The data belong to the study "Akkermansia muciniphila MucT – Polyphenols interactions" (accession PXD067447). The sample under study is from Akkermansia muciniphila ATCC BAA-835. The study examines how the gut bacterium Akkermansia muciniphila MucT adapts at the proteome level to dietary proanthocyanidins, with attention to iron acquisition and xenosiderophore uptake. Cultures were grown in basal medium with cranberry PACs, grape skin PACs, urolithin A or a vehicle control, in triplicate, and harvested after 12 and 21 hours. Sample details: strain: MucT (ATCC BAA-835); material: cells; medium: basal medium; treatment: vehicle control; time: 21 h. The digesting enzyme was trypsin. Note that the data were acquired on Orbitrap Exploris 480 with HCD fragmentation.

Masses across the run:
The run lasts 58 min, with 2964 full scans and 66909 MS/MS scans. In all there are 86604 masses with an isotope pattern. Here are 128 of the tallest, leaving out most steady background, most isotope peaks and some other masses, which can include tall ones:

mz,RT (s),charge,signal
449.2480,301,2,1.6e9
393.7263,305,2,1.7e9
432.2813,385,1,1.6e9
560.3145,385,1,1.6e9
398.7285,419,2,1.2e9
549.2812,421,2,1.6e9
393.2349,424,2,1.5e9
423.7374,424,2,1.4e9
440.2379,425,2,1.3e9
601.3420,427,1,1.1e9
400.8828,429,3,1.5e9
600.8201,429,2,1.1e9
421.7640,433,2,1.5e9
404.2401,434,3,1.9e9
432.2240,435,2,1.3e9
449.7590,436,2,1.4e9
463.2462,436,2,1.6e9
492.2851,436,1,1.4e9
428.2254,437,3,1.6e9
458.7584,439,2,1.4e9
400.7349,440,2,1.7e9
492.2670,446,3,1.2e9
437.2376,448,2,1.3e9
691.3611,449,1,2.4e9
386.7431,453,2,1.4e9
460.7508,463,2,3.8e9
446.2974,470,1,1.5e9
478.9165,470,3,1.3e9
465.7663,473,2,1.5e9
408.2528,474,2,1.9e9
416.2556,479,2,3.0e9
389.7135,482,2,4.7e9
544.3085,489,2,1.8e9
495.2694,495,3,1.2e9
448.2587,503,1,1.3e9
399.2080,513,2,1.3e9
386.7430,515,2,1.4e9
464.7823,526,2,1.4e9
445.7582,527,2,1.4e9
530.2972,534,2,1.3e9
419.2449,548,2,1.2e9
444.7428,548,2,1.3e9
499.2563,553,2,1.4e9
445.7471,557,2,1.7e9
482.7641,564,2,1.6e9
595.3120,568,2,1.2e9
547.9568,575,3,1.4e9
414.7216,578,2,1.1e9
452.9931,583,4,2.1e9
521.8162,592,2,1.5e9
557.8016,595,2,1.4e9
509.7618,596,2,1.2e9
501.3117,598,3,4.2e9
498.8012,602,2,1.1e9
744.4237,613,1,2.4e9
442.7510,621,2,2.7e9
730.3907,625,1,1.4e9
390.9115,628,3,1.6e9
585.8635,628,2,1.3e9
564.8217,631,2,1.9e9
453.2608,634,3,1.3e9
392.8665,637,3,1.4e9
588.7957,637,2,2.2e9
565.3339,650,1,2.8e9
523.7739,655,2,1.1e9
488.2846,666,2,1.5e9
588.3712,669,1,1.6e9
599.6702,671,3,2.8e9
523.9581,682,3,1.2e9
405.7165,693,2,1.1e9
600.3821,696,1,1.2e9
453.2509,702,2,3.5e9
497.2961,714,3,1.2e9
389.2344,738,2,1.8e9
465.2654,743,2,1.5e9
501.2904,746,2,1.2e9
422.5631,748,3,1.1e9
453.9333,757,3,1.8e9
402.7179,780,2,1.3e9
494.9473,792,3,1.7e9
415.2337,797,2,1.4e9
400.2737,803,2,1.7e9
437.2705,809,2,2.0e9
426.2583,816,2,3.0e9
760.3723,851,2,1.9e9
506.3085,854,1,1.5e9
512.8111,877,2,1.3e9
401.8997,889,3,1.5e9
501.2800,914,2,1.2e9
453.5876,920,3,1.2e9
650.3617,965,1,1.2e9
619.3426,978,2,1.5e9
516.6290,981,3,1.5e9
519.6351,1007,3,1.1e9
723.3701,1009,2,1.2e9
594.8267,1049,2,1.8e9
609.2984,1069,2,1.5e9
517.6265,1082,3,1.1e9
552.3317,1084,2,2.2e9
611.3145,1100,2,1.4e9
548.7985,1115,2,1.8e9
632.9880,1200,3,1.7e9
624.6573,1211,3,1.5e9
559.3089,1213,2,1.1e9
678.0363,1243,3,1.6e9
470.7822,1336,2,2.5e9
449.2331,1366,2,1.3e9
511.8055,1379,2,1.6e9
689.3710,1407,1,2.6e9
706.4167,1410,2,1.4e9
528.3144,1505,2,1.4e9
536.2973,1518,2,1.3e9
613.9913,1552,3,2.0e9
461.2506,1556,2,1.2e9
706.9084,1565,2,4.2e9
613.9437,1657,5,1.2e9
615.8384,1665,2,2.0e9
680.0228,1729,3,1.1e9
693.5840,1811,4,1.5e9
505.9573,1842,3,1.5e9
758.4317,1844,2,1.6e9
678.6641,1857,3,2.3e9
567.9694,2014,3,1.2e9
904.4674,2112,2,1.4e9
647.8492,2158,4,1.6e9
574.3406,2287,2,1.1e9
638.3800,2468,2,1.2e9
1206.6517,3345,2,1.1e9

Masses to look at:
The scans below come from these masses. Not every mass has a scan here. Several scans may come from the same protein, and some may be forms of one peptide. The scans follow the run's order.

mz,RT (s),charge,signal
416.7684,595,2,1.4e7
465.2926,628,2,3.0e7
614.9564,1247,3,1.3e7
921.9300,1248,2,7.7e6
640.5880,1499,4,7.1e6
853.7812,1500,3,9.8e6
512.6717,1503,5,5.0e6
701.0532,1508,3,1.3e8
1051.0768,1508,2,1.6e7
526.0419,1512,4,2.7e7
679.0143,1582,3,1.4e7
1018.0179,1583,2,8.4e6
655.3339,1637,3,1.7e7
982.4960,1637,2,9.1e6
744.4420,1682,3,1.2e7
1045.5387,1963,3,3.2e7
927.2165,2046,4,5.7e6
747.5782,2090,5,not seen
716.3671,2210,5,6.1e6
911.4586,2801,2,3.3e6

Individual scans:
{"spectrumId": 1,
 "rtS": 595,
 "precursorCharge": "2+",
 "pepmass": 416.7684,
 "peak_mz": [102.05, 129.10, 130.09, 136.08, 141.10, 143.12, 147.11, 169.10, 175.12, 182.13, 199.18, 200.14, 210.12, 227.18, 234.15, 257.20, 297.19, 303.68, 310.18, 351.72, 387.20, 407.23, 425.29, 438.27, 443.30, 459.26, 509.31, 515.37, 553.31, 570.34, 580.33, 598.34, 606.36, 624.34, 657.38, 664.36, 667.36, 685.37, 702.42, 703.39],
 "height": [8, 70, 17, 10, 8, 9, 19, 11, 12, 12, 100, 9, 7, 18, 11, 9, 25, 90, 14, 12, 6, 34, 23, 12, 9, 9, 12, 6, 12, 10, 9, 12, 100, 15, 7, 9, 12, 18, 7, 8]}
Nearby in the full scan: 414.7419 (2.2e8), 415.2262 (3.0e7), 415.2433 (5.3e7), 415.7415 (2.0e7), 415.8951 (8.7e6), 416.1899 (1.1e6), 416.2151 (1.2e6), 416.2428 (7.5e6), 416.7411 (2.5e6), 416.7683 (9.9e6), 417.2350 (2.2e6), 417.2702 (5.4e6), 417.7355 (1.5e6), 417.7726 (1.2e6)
Candidate peptides:
#1 LIPAKKY - strong, 95%
Source protein: Lipolytic protein G-D-S-L family (Amuc_0455, B2UNI1)
Peaks accounted for: y2 = 310.18, y3 = 438.27, y4 = 509.31, y5 = 606.36, y5++ = 303.68, b2 = 227.18, y6-NH3 = 702.42, a2 = 199.18, internal-PA-CO = 141.10, internal-PA = 169.10, internal-AK = 200.14, internal-KK = 257.20, internal-PAK = 297.19, internal-PAKK = 425.29, imm. Y = 136.08

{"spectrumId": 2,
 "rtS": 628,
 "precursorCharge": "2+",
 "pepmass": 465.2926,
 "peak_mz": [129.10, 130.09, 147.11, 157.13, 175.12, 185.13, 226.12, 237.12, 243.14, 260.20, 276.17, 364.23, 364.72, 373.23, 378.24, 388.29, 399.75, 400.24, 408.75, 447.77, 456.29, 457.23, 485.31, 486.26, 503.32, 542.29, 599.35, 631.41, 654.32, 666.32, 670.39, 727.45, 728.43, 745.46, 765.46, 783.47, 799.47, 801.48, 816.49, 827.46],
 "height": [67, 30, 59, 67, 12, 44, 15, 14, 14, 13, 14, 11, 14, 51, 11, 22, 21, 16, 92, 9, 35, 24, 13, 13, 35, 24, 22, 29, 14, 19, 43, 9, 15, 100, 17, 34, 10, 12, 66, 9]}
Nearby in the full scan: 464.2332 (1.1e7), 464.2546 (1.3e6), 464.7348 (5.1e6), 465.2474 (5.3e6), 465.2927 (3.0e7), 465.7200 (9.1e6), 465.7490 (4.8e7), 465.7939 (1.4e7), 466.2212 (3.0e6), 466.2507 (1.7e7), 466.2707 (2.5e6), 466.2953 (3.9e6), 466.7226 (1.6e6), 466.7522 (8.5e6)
Candidate peptides: none found

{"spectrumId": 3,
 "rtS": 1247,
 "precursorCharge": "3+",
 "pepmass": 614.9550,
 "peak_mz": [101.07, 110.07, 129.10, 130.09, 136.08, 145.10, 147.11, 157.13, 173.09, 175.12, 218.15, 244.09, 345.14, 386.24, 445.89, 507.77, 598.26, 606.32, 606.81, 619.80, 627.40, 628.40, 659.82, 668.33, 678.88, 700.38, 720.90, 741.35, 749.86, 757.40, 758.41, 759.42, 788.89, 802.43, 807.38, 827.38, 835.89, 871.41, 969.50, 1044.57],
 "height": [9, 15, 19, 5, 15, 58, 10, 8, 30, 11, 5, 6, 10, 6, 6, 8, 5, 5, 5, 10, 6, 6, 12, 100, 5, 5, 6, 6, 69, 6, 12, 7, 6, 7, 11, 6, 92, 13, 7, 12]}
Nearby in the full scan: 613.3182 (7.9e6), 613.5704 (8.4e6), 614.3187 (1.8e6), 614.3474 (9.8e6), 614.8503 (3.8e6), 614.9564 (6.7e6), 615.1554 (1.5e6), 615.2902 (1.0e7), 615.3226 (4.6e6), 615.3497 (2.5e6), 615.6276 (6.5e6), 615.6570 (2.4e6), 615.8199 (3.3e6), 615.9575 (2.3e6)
Candidate peptides:
#1 TAGDYPGQAGRWYGSTR - strong, 90%
Source protein: Lipolytic protein G-D-S-L family (Amuc_0455, B2UNI1)
Peaks accounted for: y1 = 175.12, y11++ = 619.80, y12++ = 668.33, y13++ = 749.86, y14++ = 807.38, y15++ = 835.89, y16++ = 871.41, b2 = 173.09, b4 = 345.14, y12-NH3++ = 659.82, y13-NH3++ = 741.35, y15-NH3++ = 827.38, a2 = 145.10, internal-AGD = 244.09, imm. Q = 101.07, imm. Y = 136.08

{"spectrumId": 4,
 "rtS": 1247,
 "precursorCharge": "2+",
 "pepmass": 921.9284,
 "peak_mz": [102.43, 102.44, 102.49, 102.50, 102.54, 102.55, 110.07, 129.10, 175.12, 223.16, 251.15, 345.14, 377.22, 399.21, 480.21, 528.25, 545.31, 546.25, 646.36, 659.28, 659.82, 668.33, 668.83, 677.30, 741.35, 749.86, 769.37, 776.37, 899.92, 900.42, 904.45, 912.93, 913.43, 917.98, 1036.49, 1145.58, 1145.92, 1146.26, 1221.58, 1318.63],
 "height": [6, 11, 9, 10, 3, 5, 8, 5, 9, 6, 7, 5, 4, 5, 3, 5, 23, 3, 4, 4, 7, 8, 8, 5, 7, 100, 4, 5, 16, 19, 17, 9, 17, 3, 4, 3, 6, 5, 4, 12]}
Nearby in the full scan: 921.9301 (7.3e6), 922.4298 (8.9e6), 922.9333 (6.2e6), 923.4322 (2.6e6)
The same neutral mass as scan 3, at another charge and at about the same time. Recurring here: scan 3's b4, y1, y12++ and y13++.
Candidate peptides:
#1 TAGDYPGQAGRWYGSTR - strong, 90%
Source protein: Lipolytic protein G-D-S-L family (Amuc_0455, B2UNI1)
Peaks accounted for: y1 = 175.12, y6 = 769.37, y12++ = 668.33, y13++ = 749.86, b4 = 345.14, y9-NH3 = 1036.49, y11-NH3 = 1221.58, y12-NH3 = 1318.63, y12-NH3++ = 659.82, y13-NH3++ = 741.35, parent-H2O++ = 912.93, y12++ isotope = 668.83, parent-H2O++ isotope = 913.43

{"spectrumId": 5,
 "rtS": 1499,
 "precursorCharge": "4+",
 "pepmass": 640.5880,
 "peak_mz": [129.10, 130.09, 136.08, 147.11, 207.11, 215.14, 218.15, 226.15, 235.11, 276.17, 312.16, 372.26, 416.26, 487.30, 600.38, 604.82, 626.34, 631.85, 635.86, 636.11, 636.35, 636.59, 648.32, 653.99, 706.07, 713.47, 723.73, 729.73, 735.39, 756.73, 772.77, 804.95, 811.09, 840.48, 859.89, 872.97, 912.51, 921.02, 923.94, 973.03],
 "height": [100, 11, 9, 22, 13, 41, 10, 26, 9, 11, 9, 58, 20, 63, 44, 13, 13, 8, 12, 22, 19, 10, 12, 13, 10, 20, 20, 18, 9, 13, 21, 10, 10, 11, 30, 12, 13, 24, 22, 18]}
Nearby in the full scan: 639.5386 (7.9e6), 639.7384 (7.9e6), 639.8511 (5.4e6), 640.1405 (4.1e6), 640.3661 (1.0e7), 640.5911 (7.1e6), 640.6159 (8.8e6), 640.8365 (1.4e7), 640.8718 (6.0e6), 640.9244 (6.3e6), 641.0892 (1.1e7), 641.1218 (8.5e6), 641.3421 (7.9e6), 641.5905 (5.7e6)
Candidate peptides:
#1 KYAGSDNGSAANRPEAEKLIAAVAR - strong, 90%
Source protein: Lipolytic protein G-D-S-L family (Amuc_0455, B2UNI1)
Peaks accounted for: y4 = 416.26, y5 = 487.30, y6 = 600.38, y7 = 713.47, y16++ = 840.48, y18++ = 912.51, y23+++ = 756.73, y24+++ = 811.09, b17++ = 859.89, b18++ = 923.94, b19+++ = 653.99, imm. Y = 136.08

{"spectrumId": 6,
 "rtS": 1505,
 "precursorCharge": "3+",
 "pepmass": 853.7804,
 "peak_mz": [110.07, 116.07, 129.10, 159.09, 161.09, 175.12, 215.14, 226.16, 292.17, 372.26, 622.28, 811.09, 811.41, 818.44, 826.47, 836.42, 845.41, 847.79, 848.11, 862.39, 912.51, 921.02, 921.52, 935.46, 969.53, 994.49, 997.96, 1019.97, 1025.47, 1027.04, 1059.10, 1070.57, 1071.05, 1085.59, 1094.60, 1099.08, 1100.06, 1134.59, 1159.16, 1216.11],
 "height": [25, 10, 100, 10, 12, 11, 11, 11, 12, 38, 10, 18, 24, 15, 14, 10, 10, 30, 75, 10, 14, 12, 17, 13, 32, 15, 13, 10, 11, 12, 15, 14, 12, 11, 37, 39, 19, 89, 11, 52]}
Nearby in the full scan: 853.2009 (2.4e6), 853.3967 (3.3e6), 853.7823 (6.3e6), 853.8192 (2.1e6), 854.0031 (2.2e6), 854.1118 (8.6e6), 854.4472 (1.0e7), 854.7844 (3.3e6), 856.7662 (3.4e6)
Candidate peptides:
#1 KYAGSDNGSAANRPEAEKLIAAVAR - strong, 90%
Source protein: Lipolytic protein G-D-S-L family (Amuc_0455, B2UNI1)
Peaks accounted for: y1 = 175.12, y18++ = 912.51, y19++ = 969.53, y20++ = 1027.04, y21++ = 1070.57, y22++ = 1099.08, y23++ = 1134.59, y24++ = 1216.11, b2 = 292.17, b6 = 622.28, parent-NH3+++ = 848.11

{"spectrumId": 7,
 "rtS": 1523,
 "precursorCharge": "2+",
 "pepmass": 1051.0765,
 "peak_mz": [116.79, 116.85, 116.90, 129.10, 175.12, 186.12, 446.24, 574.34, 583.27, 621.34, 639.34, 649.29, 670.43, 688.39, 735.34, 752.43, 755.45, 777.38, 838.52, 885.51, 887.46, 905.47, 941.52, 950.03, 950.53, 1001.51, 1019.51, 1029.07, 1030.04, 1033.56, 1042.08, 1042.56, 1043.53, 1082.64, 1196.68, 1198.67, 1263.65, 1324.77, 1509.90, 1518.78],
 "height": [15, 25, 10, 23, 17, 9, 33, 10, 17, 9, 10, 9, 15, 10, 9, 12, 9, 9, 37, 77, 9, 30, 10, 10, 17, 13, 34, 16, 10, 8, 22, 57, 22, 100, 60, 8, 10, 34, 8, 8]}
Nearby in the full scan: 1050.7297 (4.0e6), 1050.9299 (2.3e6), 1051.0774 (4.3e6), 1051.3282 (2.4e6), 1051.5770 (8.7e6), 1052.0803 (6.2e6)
Candidate peptides:
#1 TTEPYGKKNPFPAPVLSVR - very strong, 99%
Source protein: assimilatory sulfite reductase (NADPH) (Amuc_0631, B2UPJ1)
Peaks accounted for: y1 = 175.12, y6 = 670.43, y8 = 838.52, y10 = 1082.64, y11 = 1196.68, y12 = 1324.77, y14 = 1509.90, y14++ = 755.45, y16++ = 885.51, y17++ = 950.03, b6 = 649.29, b7 = 777.38, b8 = 905.47, b9 = 1019.51, b11 = 1263.65, y17-NH3++ = 941.52, b8-H2O = 887.46, b9-H2O = 1001.51, parent-H2O++ = 1042.08, parent-NH3++ = 1042.56, internal-GK = 186.12, internal-PYGK = 446.24, internal-PYGKK = 574.34, y17++ isotope = 950.53

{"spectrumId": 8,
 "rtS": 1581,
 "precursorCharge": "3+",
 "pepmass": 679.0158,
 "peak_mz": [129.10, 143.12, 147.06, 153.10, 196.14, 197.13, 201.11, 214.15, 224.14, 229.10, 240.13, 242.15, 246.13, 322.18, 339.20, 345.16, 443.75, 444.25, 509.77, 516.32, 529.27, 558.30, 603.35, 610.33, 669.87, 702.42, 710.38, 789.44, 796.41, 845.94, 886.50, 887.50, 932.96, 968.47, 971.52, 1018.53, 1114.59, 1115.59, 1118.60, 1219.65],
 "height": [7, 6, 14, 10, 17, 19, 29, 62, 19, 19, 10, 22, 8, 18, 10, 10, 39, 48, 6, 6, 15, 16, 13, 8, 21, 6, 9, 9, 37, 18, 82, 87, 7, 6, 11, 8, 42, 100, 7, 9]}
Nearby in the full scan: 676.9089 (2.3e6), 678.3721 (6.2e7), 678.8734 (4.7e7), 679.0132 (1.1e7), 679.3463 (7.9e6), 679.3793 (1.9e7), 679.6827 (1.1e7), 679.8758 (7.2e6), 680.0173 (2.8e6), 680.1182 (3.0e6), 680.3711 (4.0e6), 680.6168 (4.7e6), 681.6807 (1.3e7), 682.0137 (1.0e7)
Candidate peptides:
#1 VAC[+71.0371]VGDSITFGSGLKPGEAR - very weak, 25%
#2 anything else - moderate, 75%
Source protein: Lipolytic protein G-D-S-L family (Amuc_0455, B2UNI1), if the peptide is right
Peaks accounted for: y5 = 529.27, y10 = 971.52, y11 = 1118.60, y12 = 1219.65, y12++ = 610.33, y14++ = 710.38, y16++ = 796.41, y17++ = 845.94, y18++ = 932.96, y19++ = 968.47, b3 = 345.16, b2-H2O = 153.10, a2 = 143.12

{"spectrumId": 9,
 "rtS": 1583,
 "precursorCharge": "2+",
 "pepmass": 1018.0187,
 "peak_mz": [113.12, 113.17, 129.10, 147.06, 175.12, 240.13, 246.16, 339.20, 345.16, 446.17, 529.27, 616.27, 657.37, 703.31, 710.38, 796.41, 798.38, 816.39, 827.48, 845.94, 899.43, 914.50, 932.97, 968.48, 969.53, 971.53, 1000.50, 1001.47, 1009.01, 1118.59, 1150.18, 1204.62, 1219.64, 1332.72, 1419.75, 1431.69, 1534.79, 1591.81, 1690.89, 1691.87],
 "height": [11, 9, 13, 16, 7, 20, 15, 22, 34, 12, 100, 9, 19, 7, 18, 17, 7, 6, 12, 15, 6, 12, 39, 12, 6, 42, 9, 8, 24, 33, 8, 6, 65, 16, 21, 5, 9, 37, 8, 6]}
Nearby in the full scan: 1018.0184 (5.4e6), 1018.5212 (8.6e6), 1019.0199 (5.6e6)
Candidate peptides:
#1 VAC[+71.0371]VGDSITFGSGLKPGEAR - strong, 90%
Source protein: Lipolytic protein G-D-S-L family (Amuc_0455, B2UNI1)
Peaks accounted for: y1 = 175.12, y2 = 246.16, y5 = 529.27, y6 = 657.37, y8 = 827.48, y9 = 914.50, y10 = 971.53, y11 = 1118.59, y12 = 1219.64, y13 = 1332.72, y14 = 1419.75, y14++ = 710.38, y15 = 1534.79, y16 = 1591.81, y16++ = 796.41, y17++ = 845.94, y18++ = 932.97, y19++ = 968.48, b3 = 345.16, b6 = 616.27, b7 = 703.31, b8 = 816.39, b8-H2O = 798.38, b9-H2O = 899.43, parent-H2O++ = 1009.01, internal-C[+71.0371]VGD = 446.17

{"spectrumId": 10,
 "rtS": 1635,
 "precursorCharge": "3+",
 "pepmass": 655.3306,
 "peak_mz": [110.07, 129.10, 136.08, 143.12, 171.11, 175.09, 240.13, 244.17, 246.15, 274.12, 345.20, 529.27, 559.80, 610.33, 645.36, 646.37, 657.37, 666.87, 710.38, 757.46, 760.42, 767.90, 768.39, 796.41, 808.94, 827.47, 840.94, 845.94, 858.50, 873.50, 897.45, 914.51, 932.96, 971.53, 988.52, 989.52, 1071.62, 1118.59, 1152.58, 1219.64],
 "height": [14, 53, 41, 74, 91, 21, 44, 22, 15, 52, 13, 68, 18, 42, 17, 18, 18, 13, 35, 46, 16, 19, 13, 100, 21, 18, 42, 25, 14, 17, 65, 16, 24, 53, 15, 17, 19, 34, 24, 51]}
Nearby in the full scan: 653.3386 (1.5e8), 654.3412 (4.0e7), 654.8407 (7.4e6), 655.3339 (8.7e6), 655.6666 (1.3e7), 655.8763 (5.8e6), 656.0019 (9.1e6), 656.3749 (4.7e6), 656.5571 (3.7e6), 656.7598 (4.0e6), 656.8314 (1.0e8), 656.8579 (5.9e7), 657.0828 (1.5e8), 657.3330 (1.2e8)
Relative to scan 9, the neutral mass is about 71.05 Da lighter. Recurring here: scan 9's y8, y9, y10, y11, y12, y14++, y16++ and y17++. Moved by the same mass, divided by the ion's charge: that scan's y18++ to 897.45, y19++ to 932.96.
Candidate peptides:
#1 VACVGDSITFGSGLKPGEAR - strong, 90%
Source protein: Lipolytic protein G-D-S-L family (Amuc_0455, B2UNI1)
Peaks accounted for: y2 = 246.15, y5 = 529.27, y6 = 657.37, y8 = 827.47, y9 = 914.51, y10 = 971.53, y11 = 1118.59, y11++ = 559.80, y12 = 1219.64, y12++ = 610.33, y13++ = 666.87, y14++ = 710.38, y15++ = 767.90, y16++ = 796.41, y17++ = 845.94, y18++ = 897.45, y19++ = 932.96, b2 = 171.11, b3 = 274.12, a2 = 143.12

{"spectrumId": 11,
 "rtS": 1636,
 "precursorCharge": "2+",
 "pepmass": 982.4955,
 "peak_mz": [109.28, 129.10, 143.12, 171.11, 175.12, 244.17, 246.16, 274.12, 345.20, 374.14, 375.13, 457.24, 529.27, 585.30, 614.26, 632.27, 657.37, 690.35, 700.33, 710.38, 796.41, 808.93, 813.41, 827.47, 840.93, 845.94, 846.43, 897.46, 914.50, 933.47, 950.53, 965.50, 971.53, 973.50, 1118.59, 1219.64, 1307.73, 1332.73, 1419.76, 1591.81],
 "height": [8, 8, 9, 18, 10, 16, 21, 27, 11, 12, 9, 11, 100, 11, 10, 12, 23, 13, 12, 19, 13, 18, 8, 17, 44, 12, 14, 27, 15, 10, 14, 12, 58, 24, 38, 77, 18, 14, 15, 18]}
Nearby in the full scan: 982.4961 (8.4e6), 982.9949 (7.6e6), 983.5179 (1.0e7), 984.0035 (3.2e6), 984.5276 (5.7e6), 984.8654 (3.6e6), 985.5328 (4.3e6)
Same neutral mass as scan 10, in a different charge state and at about the same time. Recurring here: scan 10's y8, y9, y10, y11, y12, y14++, y16++ and y17++.
Candidate peptides:
#1 VACVGDSITFGSGLKPGEAR - very strong, 99%
Source protein: Lipolytic protein G-D-S-L family (Amuc_0455, B2UNI1)
Peaks accounted for: y1 = 175.12, y2 = 246.16, y5 = 529.27, y6 = 657.37, y8 = 827.47, y9 = 914.50, y10 = 971.53, y11 = 1118.59, y12 = 1219.64, y13 = 1332.73, y14 = 1419.76, y14++ = 710.38, y16 = 1591.81, y16++ = 796.41, y17++ = 845.94, b2 = 171.11, b3 = 274.12, b7 = 632.27, b7-H2O = 614.26, a2 = 143.12, internal-CVGD = 375.13

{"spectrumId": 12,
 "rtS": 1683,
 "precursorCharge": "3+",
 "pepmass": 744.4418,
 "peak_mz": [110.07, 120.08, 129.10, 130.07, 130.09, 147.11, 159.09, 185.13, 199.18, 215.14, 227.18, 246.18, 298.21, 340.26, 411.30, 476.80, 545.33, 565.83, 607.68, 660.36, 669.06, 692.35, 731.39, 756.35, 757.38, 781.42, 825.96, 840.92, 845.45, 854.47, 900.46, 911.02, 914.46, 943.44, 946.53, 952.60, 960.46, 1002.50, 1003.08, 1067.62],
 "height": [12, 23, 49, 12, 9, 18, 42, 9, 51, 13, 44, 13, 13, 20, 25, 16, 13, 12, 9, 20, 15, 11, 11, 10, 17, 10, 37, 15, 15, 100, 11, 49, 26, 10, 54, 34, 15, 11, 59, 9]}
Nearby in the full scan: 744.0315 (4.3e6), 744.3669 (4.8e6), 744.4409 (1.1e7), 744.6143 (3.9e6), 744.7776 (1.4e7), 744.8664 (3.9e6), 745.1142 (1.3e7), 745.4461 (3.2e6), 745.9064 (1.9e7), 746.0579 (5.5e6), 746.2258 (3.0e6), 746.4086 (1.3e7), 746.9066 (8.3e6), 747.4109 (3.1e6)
Candidate peptides:
#1 LIIAIGPETQKDPTRPLQIK - strong, 90%
Source protein: Lipolytic protein G-D-S-L family (Amuc_0455, B2UNI1)
Peaks accounted for: y1 = 147.11, y8 = 952.60, y8++ = 476.80, y9 = 1067.62, y14++ = 825.96, y15++ = 854.47, y16++ = 911.02, y17++ = 946.53, y18++ = 1003.08, y18+++ = 669.06, b2 = 227.18, b3 = 340.26, b4 = 411.30, y1-H2O = 129.10, y1-NH3 = 130.09, a2 = 199.18, internal-IA = 185.13, internal-IIA = 298.21

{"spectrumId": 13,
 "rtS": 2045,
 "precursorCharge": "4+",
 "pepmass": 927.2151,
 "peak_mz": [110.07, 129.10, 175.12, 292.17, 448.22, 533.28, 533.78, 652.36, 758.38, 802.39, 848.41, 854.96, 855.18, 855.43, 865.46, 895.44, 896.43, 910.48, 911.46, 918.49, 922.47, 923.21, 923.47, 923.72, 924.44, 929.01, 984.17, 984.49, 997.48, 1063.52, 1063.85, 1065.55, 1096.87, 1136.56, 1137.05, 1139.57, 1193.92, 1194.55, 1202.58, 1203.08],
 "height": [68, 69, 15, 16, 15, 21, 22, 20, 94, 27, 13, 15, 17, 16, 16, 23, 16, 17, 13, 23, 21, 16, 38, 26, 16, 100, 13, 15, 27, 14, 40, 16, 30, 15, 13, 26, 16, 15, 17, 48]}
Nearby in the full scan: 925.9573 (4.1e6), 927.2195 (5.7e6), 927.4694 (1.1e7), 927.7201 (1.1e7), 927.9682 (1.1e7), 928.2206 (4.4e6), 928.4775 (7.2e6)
Candidate peptides:
#1 KYKVSLFDALHPLSDHPEWYVDGLHPTEQGAR - weak, 60%
#2 anything else - weak, 40%
Source protein: Lipolytic protein G-D-S-L family (Amuc_0455, B2UNI1), if the peptide is right
Peaks accounted for: y1 = 175.12, y7 = 758.38, y8 = 895.44, y8++ = 448.22, y10 = 1065.55, y10++ = 533.28, y21++ = 1202.58, b2 = 292.17, imm. H = 110.07, y10++ isotope = 533.78, y21++ isotope = 1203.08

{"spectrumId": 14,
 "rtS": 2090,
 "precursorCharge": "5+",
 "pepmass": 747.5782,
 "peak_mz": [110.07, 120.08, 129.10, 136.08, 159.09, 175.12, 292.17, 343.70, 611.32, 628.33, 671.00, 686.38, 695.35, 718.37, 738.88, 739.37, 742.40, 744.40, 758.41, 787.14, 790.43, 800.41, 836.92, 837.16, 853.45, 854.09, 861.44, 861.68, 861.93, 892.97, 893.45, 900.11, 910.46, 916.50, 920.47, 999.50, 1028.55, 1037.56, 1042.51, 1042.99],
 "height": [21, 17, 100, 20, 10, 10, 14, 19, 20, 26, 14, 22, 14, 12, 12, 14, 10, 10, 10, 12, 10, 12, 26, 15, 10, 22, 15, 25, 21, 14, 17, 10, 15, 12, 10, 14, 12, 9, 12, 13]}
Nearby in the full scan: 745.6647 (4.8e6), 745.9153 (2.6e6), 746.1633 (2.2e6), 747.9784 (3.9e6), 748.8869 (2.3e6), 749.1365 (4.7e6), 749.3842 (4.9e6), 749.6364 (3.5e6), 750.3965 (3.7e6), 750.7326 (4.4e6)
Candidate peptides:
#1 YKVSLFDALHPLSDHPEWYVDGLHPTEQGARR - strong, 90%
Source protein: Lipolytic protein G-D-S-L family (Amuc_0455, B2UNI1)
Peaks accounted for: y1 = 175.12, y11++ = 611.32, y13++ = 718.37, y17+++ = 671.00, y22+++ = 854.09, y26+++ = 999.50, b2 = 292.17, b7 = 853.45, b9 = 1037.56, y7-NH3 = 800.41, imm. H = 110.07, imm. F = 120.08, imm. Y = 136.08, imm. W = 159.09

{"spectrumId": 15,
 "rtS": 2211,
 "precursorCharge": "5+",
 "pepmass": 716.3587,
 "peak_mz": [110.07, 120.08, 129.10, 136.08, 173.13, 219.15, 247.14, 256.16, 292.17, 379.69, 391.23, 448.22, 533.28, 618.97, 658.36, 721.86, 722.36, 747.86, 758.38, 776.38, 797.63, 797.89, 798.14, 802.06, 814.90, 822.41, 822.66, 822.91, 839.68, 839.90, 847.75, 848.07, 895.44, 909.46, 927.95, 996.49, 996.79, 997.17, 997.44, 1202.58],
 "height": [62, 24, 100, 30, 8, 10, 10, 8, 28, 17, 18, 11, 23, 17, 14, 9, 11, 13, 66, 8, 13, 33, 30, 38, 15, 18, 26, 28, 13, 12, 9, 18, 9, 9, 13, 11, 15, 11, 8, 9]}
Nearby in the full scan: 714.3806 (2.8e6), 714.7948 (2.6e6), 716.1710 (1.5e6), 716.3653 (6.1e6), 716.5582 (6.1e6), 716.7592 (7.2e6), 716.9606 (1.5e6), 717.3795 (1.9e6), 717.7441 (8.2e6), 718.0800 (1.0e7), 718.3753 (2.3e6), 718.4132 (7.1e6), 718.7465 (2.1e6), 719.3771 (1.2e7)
Relative to scan 14, the neutral mass is about 156.10 Da lighter. The peaks in common include scan 14's b2. Shifted by that mass, divided by the ion's charge: that scan's y11++ to 533.28 (y10++ here), y17+++ to 618.97 (y16+++ here), y22+++ to 802.06 (y21+++ here).
Candidate peptides:
#1 YKVSLFDALHPLSDHPEWYVDGLHPTEQGAR - strong, 90%
Source protein: Lipolytic protein G-D-S-L family (Amuc_0455, B2UNI1)
Peaks accounted for: y7 = 758.38, y7++ = 379.69, y8 = 895.44, y8++ = 448.22, y10++ = 533.28, y13++ = 721.86, y14++ = 814.90, y16++ = 927.95, y16+++ = 618.97, y21++ = 1202.58, y21+++ = 802.06, y22+++ = 847.75, b2 = 292.17, b3 = 391.23, imm. H = 110.07, imm. F = 120.08, imm. Y = 136.08, y13++ isotope = 722.36

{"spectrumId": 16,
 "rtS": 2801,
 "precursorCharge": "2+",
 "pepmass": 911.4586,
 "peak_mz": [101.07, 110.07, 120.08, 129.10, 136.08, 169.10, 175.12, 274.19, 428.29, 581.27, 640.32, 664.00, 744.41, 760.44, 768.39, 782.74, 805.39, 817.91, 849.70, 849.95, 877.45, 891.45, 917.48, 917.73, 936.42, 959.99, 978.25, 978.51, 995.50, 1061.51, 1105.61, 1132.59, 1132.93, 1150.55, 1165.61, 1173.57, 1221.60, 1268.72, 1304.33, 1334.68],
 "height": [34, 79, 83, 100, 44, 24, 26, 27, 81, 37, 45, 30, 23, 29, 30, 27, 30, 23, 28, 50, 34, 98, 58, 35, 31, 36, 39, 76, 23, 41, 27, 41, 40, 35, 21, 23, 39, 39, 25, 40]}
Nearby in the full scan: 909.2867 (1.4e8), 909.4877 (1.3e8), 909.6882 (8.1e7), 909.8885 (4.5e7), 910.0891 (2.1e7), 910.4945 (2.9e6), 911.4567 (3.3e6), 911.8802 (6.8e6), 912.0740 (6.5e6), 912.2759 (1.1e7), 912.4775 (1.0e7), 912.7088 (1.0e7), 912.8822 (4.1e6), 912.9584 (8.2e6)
Candidate peptides:
#1 YPQVLATLMGPDFDVR - strong, 90%
Source protein: Lipolytic protein G-D-S-L family (Amuc_0455, B2UNI1)
Peaks accounted for: y1 = 175.12, y2 = 274.19, y7 = 805.39, y8 = 936.42, y10 = 1150.55, y11 = 1221.60, y12 = 1334.68, imm. Q = 101.07, imm. F = 120.08, imm. Y = 136.08

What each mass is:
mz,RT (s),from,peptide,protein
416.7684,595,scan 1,LIPAKKY,Lipolytic protein G-D-S-L family (B2UNI1)
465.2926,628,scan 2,unknown,-
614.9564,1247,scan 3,TAGDYPGQAGRWYGSTR,Lipolytic protein G-D-S-L family (B2UNI1)
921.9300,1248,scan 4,TAGDYPGQAGRWYGSTR,Lipolytic protein G-D-S-L family (B2UNI1)
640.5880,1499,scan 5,KYAGSDNGSAANRPEAEKLIAAVAR,Lipolytic protein G-D-S-L family (B2UNI1)
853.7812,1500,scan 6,KYAGSDNGSAANRPEAEKLIAAVAR,Lipolytic protein G-D-S-L family (B2UNI1)
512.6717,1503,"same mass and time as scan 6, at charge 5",KYAGSDNGSAANRPEAEKLIAAVAR,Lipolytic protein G-D-S-L family (B2UNI1)
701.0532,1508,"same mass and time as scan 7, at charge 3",TTEPYGKKNPFPAPVLSVR,assimilatory sulfite reductase (NADPH) (B2UPJ1)
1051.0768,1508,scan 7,TTEPYGKKNPFPAPVLSVR,assimilatory sulfite reductase (NADPH) (B2UPJ1)
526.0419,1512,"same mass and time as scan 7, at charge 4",TTEPYGKKNPFPAPVLSVR,assimilatory sulfite reductase (NADPH) (B2UPJ1)
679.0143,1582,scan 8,VAC[+71.0371]VGDSITFGSGLKPGEAR (only a guess),"Lipolytic protein G-D-S-L family (B2UNI1), if the peptide is right"
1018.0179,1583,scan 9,VAC[+71.0371]VGDSITFGSGLKPGEAR,Lipolytic protein G-D-S-L family (B2UNI1)
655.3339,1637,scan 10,VACVGDSITFGSGLKPGEAR,Lipolytic protein G-D-S-L family (B2UNI1)
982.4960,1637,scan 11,VACVGDSITFGSGLKPGEAR,Lipolytic protein G-D-S-L family (B2UNI1)
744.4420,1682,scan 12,LIIAIGPETQKDPTRPLQIK,Lipolytic protein G-D-S-L family (B2UNI1)
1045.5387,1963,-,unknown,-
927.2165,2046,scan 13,KYKVSLFDALHPLSDHPEWYVDGLHPTEQGAR (uncertain),"Lipolytic protein G-D-S-L family (B2UNI1), if the peptide is right"
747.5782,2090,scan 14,YKVSLFDALHPLSDHPEWYVDGLHPTEQGARR,Lipolytic protein G-D-S-L family (B2UNI1)
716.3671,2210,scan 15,YKVSLFDALHPLSDHPEWYVDGLHPTEQGAR,Lipolytic protein G-D-S-L family (B2UNI1)
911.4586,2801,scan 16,YPQVLATLMGPDFDVR,Lipolytic protein G-D-S-L family (B2UNI1)

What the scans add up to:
- Scans 1, 3, 4, 5, 6, 9, 10, 11, 12, 14, 15 and 16: 8 peptides of Lipolytic protein G-D-S-L family (Amuc_0455, B2UNI1). These scans cover residues 27-62, 70-86, 166-190, 192-223, 290-309 and 319-325 of its 325 residues. Scans 8 and 13 may belong here too.